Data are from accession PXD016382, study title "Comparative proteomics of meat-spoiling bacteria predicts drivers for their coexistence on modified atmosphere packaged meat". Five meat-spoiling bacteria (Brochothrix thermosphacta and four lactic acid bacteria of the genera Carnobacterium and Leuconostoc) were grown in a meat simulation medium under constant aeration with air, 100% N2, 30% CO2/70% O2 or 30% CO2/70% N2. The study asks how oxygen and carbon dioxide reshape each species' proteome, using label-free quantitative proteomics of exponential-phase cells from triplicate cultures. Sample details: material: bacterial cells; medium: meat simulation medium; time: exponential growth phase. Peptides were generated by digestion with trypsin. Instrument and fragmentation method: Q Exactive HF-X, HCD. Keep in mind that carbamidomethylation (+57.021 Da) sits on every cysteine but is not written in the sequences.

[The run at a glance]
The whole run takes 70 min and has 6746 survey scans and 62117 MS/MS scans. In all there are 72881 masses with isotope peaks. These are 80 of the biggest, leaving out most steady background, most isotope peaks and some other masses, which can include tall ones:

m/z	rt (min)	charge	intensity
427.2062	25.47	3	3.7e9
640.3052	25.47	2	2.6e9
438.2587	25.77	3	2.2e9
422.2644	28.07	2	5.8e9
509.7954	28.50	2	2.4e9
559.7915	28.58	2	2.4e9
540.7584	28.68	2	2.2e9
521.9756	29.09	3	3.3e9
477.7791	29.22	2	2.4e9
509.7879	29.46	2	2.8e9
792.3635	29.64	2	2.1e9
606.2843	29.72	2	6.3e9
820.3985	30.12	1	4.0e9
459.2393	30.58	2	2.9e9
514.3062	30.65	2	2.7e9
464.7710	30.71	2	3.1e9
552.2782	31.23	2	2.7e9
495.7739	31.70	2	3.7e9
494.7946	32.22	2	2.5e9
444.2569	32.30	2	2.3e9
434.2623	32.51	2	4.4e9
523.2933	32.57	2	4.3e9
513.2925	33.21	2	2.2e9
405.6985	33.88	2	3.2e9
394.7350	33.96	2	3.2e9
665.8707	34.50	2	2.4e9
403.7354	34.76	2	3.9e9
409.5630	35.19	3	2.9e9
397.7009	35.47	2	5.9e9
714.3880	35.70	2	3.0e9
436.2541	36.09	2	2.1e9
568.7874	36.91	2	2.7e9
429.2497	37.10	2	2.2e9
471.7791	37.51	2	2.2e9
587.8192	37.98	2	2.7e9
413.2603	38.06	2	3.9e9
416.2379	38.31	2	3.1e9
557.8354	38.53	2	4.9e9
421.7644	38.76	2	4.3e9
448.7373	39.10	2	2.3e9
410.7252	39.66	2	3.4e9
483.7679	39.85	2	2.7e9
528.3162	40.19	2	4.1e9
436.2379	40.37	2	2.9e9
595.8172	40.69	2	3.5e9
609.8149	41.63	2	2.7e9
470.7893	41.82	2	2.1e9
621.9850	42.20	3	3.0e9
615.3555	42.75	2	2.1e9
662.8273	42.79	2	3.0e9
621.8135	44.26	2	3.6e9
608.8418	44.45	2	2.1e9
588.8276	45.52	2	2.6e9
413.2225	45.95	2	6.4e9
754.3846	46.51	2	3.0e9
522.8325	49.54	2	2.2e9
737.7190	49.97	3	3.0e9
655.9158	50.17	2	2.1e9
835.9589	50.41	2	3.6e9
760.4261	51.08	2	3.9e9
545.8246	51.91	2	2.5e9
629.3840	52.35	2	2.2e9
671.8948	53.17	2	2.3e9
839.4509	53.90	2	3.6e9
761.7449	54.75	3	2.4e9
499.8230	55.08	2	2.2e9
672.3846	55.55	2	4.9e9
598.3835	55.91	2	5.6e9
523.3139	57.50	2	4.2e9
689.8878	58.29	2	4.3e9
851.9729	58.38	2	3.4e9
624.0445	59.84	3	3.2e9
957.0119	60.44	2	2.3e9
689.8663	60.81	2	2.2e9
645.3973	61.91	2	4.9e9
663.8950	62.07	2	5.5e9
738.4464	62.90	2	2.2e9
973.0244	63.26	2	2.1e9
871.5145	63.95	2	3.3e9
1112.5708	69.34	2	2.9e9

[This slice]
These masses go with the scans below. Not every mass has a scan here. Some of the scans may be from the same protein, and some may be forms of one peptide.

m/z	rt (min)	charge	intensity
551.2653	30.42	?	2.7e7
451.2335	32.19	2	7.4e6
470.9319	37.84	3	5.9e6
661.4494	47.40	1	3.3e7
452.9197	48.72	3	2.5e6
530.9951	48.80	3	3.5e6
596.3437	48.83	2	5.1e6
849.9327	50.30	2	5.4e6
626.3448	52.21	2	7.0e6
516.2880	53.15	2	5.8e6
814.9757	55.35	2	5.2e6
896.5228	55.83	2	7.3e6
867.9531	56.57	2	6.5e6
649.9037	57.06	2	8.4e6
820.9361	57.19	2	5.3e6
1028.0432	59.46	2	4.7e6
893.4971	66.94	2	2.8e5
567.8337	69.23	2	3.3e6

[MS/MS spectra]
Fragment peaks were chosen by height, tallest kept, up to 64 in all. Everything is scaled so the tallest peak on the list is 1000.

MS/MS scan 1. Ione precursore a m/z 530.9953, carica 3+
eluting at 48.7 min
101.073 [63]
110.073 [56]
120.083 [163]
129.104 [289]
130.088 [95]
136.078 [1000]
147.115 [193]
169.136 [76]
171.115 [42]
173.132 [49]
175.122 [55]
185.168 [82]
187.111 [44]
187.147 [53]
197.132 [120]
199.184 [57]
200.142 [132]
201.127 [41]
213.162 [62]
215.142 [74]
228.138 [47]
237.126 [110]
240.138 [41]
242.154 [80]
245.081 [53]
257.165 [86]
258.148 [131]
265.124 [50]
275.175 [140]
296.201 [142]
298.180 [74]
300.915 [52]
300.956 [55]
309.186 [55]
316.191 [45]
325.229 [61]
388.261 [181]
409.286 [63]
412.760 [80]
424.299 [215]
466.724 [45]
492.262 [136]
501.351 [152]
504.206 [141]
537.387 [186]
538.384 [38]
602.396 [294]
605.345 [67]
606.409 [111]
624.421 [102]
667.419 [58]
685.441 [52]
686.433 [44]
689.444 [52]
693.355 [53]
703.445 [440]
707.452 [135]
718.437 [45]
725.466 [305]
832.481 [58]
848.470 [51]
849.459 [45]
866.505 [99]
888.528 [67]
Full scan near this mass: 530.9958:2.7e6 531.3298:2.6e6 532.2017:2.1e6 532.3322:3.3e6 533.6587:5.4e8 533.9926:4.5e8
Interpretation: KPVVISTYTTLLQK, probability 99%
Source protein: 3'-5' exonuclease DinG (dinG, A0A7Z8CY97)
Labelled peaks:
136.078 imm(Y)
703.445 y6
725.466 b7
602.396 y5
129.104 y1-H2O
424.299 b4
147.115 y1
537.387 b5
388.261 y3
501.351 y4
296.201 internal PVV
275.175 y2
707.452 b7-H2O
258.148 y2-NH3
197.132 internal PV
606.409 b6-H2O
237.126 internal TY-CO
624.421 b6
866.505 y7
130.088 y1-NH3
257.165 y2-H2O
185.168 internal VI-CO
242.154 internal LQ
169.136 internal PV-CO
215.142 internal TL
298.180 internal TTL-H2O
888.528 b8
101.073 imm(Q)
409.286 internal PVVI
213.162 internal VI
325.229 b3
187.147 internal TL-CO
685.441 y6-H2O
265.124 internal TY
173.132 internal IS-CO
316.191 internal TTL
201.127 internal IS

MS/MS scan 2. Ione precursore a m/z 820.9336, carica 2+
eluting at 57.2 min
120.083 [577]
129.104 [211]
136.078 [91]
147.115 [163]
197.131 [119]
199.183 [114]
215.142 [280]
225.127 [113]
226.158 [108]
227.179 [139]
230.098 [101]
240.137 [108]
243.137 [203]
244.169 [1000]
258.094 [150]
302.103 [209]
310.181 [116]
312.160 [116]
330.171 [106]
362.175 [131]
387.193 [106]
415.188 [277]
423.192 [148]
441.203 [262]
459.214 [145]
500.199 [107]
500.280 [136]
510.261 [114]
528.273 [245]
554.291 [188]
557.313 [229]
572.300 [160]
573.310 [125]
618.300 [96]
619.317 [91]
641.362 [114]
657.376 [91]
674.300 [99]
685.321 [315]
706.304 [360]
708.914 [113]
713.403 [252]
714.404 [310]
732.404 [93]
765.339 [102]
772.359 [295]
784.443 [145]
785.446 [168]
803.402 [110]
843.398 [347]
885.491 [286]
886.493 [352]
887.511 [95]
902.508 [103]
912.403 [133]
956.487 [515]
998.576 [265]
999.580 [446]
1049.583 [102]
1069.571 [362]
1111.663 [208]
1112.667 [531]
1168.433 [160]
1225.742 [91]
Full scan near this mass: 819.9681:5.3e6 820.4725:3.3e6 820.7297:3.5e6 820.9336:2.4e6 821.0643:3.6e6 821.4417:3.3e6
Interpretation: ELDTLILASPYDYK, probability 99%
Source protein: 3'-5' exonuclease DinG (dinG, A0A7Z8CY97)
Labelled peaks:
956.487 y8
1069.571 y9
843.398 y7
685.321 y5
772.359 y6
215.142 a2
441.203 b4-H2O
129.104 y1-H2O
243.137 b2
554.291 b5-H2O
147.115 y1
572.300 b5
459.214 b4
310.181 y2
225.127 b2-H2O
330.171 a3
136.078 imm(Y)

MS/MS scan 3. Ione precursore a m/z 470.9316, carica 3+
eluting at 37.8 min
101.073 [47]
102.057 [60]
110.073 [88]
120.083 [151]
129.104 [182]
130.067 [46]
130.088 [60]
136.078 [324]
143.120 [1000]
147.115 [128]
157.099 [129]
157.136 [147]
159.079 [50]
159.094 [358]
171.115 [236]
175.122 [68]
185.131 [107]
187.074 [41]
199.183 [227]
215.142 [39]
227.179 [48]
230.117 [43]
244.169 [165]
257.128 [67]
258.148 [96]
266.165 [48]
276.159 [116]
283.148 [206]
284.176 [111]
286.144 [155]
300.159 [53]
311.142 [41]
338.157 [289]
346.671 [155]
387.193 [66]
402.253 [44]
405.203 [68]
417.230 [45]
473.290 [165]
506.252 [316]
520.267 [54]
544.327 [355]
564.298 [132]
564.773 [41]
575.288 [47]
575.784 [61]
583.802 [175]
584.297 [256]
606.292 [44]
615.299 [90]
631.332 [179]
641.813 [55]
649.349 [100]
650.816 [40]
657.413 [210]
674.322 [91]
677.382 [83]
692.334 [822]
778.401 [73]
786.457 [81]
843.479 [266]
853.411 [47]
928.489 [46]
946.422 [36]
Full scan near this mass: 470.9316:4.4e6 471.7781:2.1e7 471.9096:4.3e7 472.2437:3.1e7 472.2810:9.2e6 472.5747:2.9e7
Interpretation: LLQQNHLFNQR, probability 90%
Source protein: 3'-5' exonuclease DinG (dinG, A0A7Z8CY97)
Labelled peaks:
584.297 y9-NH3^2
199.183 a2
120.083 imm(F)
564.298 y4
649.349 y10^2
110.073 imm(H)
677.382 y5
175.122 y1
520.267 y8-NH3^2
227.179 b2
101.073 imm(Q)
928.489 y7
417.230 y3
Likely interfering peptide: VGELAANIR [z=2] - b2 157.099, b3 286.144, y3 402.253, y4 473.290, y5 544.327, y6 657.413, y7 786.457, y8 843.479

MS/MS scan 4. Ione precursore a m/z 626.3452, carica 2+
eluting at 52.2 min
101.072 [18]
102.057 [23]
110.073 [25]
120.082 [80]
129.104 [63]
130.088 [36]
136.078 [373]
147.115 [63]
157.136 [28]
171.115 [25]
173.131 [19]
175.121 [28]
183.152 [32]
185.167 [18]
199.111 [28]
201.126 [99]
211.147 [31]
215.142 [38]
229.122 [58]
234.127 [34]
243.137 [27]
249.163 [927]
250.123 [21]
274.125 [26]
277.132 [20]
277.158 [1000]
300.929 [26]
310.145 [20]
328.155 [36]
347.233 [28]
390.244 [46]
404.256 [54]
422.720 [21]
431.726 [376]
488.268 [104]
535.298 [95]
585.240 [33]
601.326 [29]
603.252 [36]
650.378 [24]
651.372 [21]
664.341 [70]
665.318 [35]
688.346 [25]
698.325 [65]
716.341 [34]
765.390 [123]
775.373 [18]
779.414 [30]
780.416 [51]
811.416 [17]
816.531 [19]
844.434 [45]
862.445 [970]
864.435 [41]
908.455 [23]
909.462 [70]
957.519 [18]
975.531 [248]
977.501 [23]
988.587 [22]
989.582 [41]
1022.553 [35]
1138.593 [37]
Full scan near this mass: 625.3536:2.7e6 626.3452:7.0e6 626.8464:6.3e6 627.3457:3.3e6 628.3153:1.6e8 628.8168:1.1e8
Interpretation: LYLPTEMGSIK, probability 99%
Source protein: 3'-5' exonuclease DinG (dinG, A0A7Z8CY97)
Labelled peaks:
277.158 b2
862.445 y8
249.163 a2
431.726 y8^2
136.078 imm(Y)
975.531 y9
765.390 y7
488.268 y9^2
201.126 internal SI
535.298 y5
664.341 y6
147.115 y1
129.104 y1-H2O
404.256 y4
390.244 b3
844.434 y8-H2O
1138.593 y10
130.088 y1-NH3
603.252 internal PTEMGS
328.155 internal PTE
183.152 internal LP-CO
211.147 internal LP
199.111 internal PT
347.233 y3
171.115 internal PT-CO
102.057 imm(E)
422.720 y8-H2O^2
310.145 internal PTE-H2O
173.131 internal SI-CO
957.519 y9-H2O

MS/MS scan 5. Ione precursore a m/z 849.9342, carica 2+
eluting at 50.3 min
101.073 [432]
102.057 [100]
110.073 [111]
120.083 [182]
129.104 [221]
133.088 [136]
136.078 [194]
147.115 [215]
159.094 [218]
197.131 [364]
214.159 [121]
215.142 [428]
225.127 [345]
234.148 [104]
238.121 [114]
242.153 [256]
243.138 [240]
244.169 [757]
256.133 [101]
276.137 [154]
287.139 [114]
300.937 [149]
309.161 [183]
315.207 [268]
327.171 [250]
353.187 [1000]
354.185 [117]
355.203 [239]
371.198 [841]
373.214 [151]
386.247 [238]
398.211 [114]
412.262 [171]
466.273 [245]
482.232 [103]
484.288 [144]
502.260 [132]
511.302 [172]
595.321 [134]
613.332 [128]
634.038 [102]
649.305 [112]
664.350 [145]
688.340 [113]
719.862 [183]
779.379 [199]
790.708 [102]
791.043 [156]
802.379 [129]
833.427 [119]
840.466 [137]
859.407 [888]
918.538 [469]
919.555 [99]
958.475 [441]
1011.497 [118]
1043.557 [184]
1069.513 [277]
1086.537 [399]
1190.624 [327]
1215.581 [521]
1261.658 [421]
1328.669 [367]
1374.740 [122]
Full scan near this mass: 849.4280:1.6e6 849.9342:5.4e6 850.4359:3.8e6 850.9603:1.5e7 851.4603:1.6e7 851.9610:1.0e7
Interpretation: EIQLEQVGNWEEPK, probability 99%
Source protein: 3'-5' exonuclease DinG (dinG, A0A7Z8CY97)
Labelled peaks:
353.187 b3-H2O
859.407 y7
371.198 b3
244.169 y2
1215.581 y10
958.475 y8
101.073 imm(Q)
215.142 a2
1086.537 y9
1328.669 y11
225.127 b2-H2O
1069.513 y9-NH3
242.153 internal IQ
466.273 b4-H2O
243.138 b2
355.203 y3-H2O
129.104 y1-H2O
159.094 imm(W)
147.115 y1
719.862 y12-H2O^2
373.214 y3
484.288 b4
595.321 b5-H2O
502.260 y4
802.379 y6
613.332 b5
214.159 internal IQ-CO
688.340 y5
102.057 a1

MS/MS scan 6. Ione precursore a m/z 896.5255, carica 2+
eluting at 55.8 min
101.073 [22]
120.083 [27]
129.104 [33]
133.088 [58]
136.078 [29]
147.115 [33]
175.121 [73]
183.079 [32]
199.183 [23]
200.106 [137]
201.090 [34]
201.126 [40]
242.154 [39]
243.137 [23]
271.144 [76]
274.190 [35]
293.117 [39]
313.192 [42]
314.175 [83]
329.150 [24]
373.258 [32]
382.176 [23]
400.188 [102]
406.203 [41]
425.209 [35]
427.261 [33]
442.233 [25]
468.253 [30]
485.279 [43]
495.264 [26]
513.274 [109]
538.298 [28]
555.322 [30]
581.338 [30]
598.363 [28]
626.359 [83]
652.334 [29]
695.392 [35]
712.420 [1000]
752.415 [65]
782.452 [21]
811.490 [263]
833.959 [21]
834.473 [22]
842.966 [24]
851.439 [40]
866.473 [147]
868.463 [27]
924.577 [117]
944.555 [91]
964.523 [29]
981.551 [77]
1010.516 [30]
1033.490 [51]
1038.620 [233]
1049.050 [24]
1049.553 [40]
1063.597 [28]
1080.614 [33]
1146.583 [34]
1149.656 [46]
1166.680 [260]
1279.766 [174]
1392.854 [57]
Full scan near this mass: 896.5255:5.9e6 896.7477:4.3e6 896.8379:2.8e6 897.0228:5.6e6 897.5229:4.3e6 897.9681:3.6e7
Interpretation: AQAELLQNLVPNQVVR, probability 90%
Source protein: Coproporphyrin III ferrochelatase (cpfC, A0A7Z8CZZ4)
Labelled peaks:
712.420 y6
811.490 y7
1166.680 y10
1038.620 y9
1279.766 y11
200.106 b2
924.577 y8
513.274 b5
400.188 b4
314.175 internal AEL
626.359 b6
981.551 b9
271.144 b3
175.121 y1
1392.854 y12
1149.656 y10-NH3
485.279 a5
851.439 b8-NH3
242.154 internal LQ
695.392 y6-NH3
274.190 y2
201.090 internal AE
1080.614 b10
427.261 internal AELL
183.079 b2-NH3
373.258 y3
964.523 b9-NH3
598.363 a6
1063.597 b10-NH3
868.463 b8
495.264 b5-H2O
442.233 internal QAEL
329.150 internal QAE
382.176 b4-H2O
243.137 internal EL
101.073 imm(Q)

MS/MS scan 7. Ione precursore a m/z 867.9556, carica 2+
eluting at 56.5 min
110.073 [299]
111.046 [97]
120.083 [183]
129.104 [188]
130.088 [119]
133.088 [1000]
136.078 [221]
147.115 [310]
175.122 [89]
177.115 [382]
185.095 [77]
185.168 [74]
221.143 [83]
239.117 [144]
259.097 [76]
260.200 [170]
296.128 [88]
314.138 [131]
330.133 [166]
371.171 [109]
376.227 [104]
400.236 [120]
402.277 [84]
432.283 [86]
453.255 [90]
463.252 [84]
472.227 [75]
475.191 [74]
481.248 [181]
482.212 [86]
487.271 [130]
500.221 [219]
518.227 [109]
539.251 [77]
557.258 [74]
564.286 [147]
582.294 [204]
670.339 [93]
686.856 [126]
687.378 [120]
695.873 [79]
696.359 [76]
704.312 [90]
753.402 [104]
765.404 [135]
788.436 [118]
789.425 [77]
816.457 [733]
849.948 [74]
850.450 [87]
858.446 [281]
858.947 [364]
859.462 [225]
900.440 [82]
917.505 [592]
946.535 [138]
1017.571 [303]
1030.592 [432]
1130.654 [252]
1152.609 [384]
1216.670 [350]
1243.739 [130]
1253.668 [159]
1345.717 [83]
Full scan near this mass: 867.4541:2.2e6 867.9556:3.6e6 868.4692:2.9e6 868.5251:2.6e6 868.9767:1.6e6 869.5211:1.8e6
Interpretation: FGPSEWLTPATDATLK picked at isotope +1, probability 99%
Source protein: Coproporphyrin III ferrochelatase (cpfC, A0A7Z8CZZ4)
Labelled peaks:
816.457 y8
917.505 y9
1030.592 y10
858.947 precursor-H2O^2 13C
1216.670 y11
147.115 y1
858.446 precursor-H2O^2
500.221 b5-H2O
129.104 y1-H2O
120.083 imm(F)
260.200 y2
765.404 y14^2
314.138 internal PSE
130.088 y1-NH3
371.171 b4-H2O
518.227 b5
704.312 b6
296.128 internal PSE-H2O
432.283 y4
1345.717 y12
900.440 b8-H2O

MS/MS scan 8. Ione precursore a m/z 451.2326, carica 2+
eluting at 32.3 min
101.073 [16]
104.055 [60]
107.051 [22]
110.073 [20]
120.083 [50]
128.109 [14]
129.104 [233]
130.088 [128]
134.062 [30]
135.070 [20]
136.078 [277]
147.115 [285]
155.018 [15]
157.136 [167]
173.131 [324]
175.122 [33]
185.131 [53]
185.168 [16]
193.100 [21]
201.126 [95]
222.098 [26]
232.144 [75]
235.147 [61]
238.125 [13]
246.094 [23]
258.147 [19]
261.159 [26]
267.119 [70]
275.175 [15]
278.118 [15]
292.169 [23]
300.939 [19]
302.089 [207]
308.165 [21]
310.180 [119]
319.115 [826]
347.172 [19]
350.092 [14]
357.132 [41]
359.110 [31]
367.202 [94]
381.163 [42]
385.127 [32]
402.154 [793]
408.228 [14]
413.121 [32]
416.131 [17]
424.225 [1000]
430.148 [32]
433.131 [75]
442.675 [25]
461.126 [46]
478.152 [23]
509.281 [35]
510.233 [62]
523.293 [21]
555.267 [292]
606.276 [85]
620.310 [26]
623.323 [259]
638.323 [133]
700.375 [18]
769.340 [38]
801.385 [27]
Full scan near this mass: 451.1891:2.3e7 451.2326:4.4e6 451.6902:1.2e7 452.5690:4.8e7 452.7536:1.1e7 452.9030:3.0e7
Interpretation: VYDTFQK picked at isotope +1, probability 90%
Source protein: 3'-5' exonuclease DinG (dinG, A0A7Z8CY97)
Labelled peaks:
147.115 y1
136.078 imm(Y)
129.104 y1-H2O
638.323 y5
130.088 y1-NH3
235.147 a2
120.083 imm(F)
801.385 y6
620.310 y5-H2O
523.293 y4
258.147 y2-NH3
101.073 imm(Q)
275.175 y2

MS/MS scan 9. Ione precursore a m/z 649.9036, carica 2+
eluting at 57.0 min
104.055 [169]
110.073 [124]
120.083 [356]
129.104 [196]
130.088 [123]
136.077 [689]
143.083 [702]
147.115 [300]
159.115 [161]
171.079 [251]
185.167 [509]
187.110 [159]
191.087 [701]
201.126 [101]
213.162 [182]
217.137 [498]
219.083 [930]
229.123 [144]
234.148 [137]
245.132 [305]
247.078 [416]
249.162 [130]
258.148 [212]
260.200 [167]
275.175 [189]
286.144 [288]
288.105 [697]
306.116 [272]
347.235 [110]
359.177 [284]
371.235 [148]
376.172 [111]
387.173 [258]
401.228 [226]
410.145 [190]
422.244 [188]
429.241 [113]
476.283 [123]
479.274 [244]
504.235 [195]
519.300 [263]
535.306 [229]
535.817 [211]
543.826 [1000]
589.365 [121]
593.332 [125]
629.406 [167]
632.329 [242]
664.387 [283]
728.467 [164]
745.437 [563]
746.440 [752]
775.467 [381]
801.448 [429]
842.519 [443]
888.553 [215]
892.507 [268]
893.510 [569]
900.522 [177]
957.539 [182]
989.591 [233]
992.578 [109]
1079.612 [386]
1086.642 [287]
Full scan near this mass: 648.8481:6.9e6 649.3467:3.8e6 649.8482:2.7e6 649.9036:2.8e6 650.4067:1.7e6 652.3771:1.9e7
Interpretation: LVPFNVNAAILK, probability 99%
Source protein: 3'-5' exonuclease DinG (dinG, A0A7Z8CY97)
Labelled peaks:
543.826 y10^2
185.167 a2
842.519 y8
120.083 imm(F)
147.115 y1
1086.642 y10
359.177 internal PFN
989.591 y9
129.104 y1-H2O
213.162 b2
260.200 y2
629.406 y6
130.088 y1-NH3

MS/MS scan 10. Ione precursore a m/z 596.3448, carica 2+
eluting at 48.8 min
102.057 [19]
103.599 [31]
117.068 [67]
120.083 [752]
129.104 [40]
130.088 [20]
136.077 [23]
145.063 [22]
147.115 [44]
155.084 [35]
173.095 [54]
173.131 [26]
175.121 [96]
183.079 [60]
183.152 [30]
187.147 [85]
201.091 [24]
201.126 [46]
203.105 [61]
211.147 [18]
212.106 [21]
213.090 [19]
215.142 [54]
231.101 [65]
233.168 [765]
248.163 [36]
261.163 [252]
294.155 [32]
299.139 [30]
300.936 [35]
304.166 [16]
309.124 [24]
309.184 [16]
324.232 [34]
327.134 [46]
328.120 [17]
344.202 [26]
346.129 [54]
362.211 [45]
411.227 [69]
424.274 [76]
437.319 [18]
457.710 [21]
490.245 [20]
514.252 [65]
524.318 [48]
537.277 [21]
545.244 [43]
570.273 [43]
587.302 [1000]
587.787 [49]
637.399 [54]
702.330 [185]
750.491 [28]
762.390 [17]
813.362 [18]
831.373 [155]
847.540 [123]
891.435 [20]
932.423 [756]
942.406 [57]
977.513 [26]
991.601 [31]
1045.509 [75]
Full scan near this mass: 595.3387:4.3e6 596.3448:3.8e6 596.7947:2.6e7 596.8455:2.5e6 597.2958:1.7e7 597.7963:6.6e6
Interpretation: EAGSPLLIYTK, probability 90%
Source protein: Coproporphyrin III ferrochelatase (cpfC, A0A7Z8CZZ4)
Labelled peaks:
847.540 y7
424.274 y7^2
411.227 y3
183.079 b2-H2O
173.095 a2
637.399 y5
524.318 y4
327.134 b4-H2O
147.115 y1
129.104 y1-H2O
248.163 y2
991.601 y9
750.491 y6
201.091 b2
136.077 imm(Y)
537.277 b6-H2O
130.088 y1-NH3
102.057 a1
Likely interfering peptide: FLTEDPWER [z=2] - y1 175.121, b2 261.163, y2 304.166, b3 362.211, y3 490.245, y4 587.302, y5 702.330, y6 831.373, y7 932.423, y8 1045.509

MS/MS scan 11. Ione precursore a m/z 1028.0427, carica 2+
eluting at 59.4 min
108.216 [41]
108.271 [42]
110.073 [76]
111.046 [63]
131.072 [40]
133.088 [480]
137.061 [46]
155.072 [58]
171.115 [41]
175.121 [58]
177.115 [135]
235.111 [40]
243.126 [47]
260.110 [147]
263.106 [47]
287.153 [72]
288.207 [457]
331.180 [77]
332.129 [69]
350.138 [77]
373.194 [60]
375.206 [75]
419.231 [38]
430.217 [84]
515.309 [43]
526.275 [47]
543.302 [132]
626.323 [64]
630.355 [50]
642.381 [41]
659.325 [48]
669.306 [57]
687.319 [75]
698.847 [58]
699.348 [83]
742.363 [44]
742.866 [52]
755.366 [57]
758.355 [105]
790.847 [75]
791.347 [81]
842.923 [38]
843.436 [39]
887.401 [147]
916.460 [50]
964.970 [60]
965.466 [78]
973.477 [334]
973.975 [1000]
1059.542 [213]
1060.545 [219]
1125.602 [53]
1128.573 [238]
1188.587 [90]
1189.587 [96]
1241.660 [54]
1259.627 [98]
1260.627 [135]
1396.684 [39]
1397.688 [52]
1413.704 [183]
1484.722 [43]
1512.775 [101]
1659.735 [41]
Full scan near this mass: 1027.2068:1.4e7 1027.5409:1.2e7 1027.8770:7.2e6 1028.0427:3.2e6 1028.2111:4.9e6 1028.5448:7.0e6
Interpretation: AVMQLVGDIPYIETYQSK, probability 45% / AVMQLVGDLPYIETYQSK, probability 45%
Source protein: Coproporphyrin III ferrochelatase (cpfC, A0A7Z8CZZ4)
Labelled peaks, taking the likeliest candidate:
1128.573 y9
1413.704 y12
543.302 b5
1512.775 y13
430.217 b4
699.348 y12-NH3^2 13C
626.323 y5
698.847 y12-NH3^2
755.366 y6
1241.660 y10
1397.688 y12-NH3 13C
526.275 b5-NH3
515.309 a5
171.115 b2
1396.684 y12-NH3

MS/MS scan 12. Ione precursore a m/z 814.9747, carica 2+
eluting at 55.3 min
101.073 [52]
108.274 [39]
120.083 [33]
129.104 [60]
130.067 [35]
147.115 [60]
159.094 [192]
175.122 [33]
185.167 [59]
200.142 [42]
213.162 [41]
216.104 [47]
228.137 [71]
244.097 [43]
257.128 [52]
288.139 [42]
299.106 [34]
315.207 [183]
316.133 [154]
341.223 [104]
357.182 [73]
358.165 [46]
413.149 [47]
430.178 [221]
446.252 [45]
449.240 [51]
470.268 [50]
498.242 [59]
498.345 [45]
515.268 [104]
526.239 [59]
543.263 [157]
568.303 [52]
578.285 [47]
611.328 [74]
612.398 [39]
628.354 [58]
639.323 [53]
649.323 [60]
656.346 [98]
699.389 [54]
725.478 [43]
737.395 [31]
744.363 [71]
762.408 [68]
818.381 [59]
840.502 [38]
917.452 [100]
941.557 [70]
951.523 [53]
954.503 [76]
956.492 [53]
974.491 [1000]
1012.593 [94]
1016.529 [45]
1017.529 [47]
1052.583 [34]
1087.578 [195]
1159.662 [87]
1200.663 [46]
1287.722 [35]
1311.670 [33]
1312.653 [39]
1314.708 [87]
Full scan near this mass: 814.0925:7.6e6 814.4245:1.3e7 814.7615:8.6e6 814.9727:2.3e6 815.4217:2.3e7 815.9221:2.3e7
Interpretation: IVQQFATDINPLIR picked at isotope +1, probability 90%
Source protein: 3'-5' exonuclease DinG (dinG, A0A7Z8CY97)
Labelled peaks:
341.223 b3
1012.593 y9
1159.662 y10
941.557 y8
185.167 a2
699.389 y12-H2O^2
101.073 imm(Q)
498.345 y4
725.478 y6
213.162 b2
840.502 y7
1287.722 y11
120.083 imm(F)
175.122 y1

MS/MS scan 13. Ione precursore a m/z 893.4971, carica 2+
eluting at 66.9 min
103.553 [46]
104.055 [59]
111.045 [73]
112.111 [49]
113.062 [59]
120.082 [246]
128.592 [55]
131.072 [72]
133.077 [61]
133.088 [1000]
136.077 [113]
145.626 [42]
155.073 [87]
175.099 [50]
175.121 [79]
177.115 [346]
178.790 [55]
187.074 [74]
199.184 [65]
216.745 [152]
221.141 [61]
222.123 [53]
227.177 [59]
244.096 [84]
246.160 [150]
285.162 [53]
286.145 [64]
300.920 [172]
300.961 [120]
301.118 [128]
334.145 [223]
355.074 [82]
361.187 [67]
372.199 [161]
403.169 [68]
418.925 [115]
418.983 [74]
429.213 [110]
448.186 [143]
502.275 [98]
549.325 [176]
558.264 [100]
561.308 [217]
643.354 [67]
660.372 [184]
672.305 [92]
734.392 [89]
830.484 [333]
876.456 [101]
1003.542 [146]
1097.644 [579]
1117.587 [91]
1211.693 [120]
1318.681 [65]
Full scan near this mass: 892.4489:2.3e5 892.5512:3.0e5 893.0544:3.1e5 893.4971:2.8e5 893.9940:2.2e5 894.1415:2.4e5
Interpretation: no reliable match

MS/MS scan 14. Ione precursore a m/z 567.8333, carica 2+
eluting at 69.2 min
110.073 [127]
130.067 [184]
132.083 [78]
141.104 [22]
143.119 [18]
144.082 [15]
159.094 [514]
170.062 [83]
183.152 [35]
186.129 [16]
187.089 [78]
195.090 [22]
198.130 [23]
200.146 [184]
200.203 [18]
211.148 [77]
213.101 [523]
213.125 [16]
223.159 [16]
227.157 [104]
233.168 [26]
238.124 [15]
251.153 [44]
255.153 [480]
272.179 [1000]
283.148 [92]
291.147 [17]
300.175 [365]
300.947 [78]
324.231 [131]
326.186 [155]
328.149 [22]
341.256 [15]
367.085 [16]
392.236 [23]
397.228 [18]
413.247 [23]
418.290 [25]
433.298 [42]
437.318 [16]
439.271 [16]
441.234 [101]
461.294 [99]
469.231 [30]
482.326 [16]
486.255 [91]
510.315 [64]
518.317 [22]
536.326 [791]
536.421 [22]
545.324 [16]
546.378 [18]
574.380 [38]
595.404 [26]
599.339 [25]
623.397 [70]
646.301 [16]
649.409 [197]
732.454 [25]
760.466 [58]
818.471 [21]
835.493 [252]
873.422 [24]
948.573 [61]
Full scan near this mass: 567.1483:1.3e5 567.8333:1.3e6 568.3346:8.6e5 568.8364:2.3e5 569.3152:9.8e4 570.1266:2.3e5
Interpretation: WLWLPLLHG, probability 99%
Source protein: Coproporphyrin III ferrochelatase (cpfC, A0A7Z8CZZ4)
Labelled peaks:
272.179 a2
536.326 y5
213.101 y2
159.094 imm(W)
300.175 b2
835.493 y7
649.409 y6
326.186 y3
324.231 internal LPL
110.073 imm(H)
461.294 internal PLLH
486.255 b3
211.148 internal LP
510.315 internal LWLP
948.573 y8
251.153 internal LH
183.152 internal LP-CO
599.339 b4
195.090 y2-H2O
397.228 internal WLP
437.318 internal LPLL
439.271 y4
223.159 internal LH-CO

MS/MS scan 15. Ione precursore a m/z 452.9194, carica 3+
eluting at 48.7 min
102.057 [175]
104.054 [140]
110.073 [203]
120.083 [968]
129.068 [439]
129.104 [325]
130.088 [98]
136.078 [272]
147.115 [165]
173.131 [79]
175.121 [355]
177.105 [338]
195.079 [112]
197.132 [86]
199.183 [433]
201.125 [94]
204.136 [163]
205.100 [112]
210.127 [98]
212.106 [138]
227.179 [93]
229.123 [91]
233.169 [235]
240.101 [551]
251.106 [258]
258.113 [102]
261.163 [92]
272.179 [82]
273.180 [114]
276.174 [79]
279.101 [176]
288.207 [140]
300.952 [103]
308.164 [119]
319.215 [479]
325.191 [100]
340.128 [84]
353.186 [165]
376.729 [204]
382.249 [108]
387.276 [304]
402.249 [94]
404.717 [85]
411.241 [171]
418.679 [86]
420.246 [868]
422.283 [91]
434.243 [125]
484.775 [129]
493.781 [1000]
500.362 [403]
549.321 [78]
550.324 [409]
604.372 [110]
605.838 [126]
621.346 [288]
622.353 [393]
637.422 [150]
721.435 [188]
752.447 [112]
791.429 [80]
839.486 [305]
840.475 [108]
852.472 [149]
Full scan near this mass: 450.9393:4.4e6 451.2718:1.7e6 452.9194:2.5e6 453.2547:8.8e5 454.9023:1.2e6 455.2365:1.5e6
Interpretation: EQLFSDHLVIR, probability 99%
Source protein: 3'-5' exonuclease DinG (dinG, A0A7Z8CY97)
Labelled peaks:
493.781 y8^2
120.083 imm(F)
420.246 y7^2
240.101 b2-H2O
319.215 y5^2
550.324 y9^2
500.362 y4
175.121 y1
839.486 y7
387.276 y3
233.169 internal LF-CO
376.729 y6^2
110.073 imm(H)
102.057 a1
411.241 y7-H2O^2
353.186 b3-H2O
637.422 y5
288.207 y2
484.775 y8-H2O^2
605.838 y10-NH3^2
752.447 y6
258.113 b2
261.163 internal LF
340.128 internal SDH

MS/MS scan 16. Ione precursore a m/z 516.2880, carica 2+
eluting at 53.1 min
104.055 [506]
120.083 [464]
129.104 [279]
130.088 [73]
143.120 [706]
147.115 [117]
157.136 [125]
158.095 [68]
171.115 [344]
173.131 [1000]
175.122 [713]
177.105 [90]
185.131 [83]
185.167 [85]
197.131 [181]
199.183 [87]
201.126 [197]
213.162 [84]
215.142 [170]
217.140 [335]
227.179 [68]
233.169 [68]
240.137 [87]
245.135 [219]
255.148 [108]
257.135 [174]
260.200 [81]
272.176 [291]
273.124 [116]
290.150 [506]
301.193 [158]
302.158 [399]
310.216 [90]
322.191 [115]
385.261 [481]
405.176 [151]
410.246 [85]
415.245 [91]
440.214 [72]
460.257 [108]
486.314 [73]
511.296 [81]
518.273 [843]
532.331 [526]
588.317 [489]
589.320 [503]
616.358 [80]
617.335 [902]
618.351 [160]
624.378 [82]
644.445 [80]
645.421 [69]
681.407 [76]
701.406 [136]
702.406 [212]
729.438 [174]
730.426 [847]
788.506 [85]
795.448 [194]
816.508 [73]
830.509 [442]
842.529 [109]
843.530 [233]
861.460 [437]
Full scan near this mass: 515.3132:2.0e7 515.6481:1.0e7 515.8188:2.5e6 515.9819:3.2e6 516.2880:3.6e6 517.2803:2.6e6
Interpretation: GIMLVLDDR, probability 99%
Source protein: 3'-5' exonuclease DinG (dinG, A0A7Z8CY97)
Labelled peaks:
617.335 y5
730.426 y6
175.122 y1
143.120 a2
104.055 imm(M)
290.150 y2
861.460 y7
302.158 b3
171.115 b2
405.176 y3
273.124 y2-NH3
415.245 b4
158.095 y1-NH3

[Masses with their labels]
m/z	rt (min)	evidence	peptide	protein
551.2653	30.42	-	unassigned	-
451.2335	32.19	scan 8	VYDTFQK picked at isotope +1	dinG
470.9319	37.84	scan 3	LLQQNHLFNQR	dinG
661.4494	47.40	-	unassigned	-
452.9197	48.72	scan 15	EQLFSDHLVIR	dinG
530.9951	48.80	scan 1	KPVVISTYTTLLQK	dinG
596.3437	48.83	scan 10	EAGSPLLIYTK	cpfC
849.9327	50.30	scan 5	EIQLEQVGNWEEPK	dinG
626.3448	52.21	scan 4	LYLPTEMGSIK	dinG
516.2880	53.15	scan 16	GIMLVLDDR	dinG
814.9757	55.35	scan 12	IVQQFATDINPLIR picked at isotope +1	dinG
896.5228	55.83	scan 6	AQAELLQNLVPNQVVR	cpfC
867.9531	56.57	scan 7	FGPSEWLTPATDATLK picked at isotope +1	cpfC
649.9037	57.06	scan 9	LVPFNVNAAILK	dinG
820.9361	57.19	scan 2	ELDTLILASPYDYK	dinG
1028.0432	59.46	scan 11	AVMQLVGDIPYIETYQSK (I or L uncertain)	cpfC
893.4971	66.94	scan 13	unassigned	-
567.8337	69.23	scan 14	WLWLPLLHG	cpfC

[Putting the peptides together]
- Scans 1, 2, 3, 4, 5, 8, 9, 12, 15 and 16: 10 peptides of 3'-5' exonuclease DinG (dinG, A0A7Z8CY97). These scans cover residues 41-54, 230-243, 253-263, 273-279, 311-324, 337-348, 708-721, 726-736, 778-788 and 891-899 of its 936 residues.
- Scans 6, 7, 10, 11 and 14: 5 peptides of Coproporphyrin III ferrochelatase (cpfC, A0A7Z8CZZ4). These scans cover residues 45-53, 73-99 and 218-251 of its 328 residues.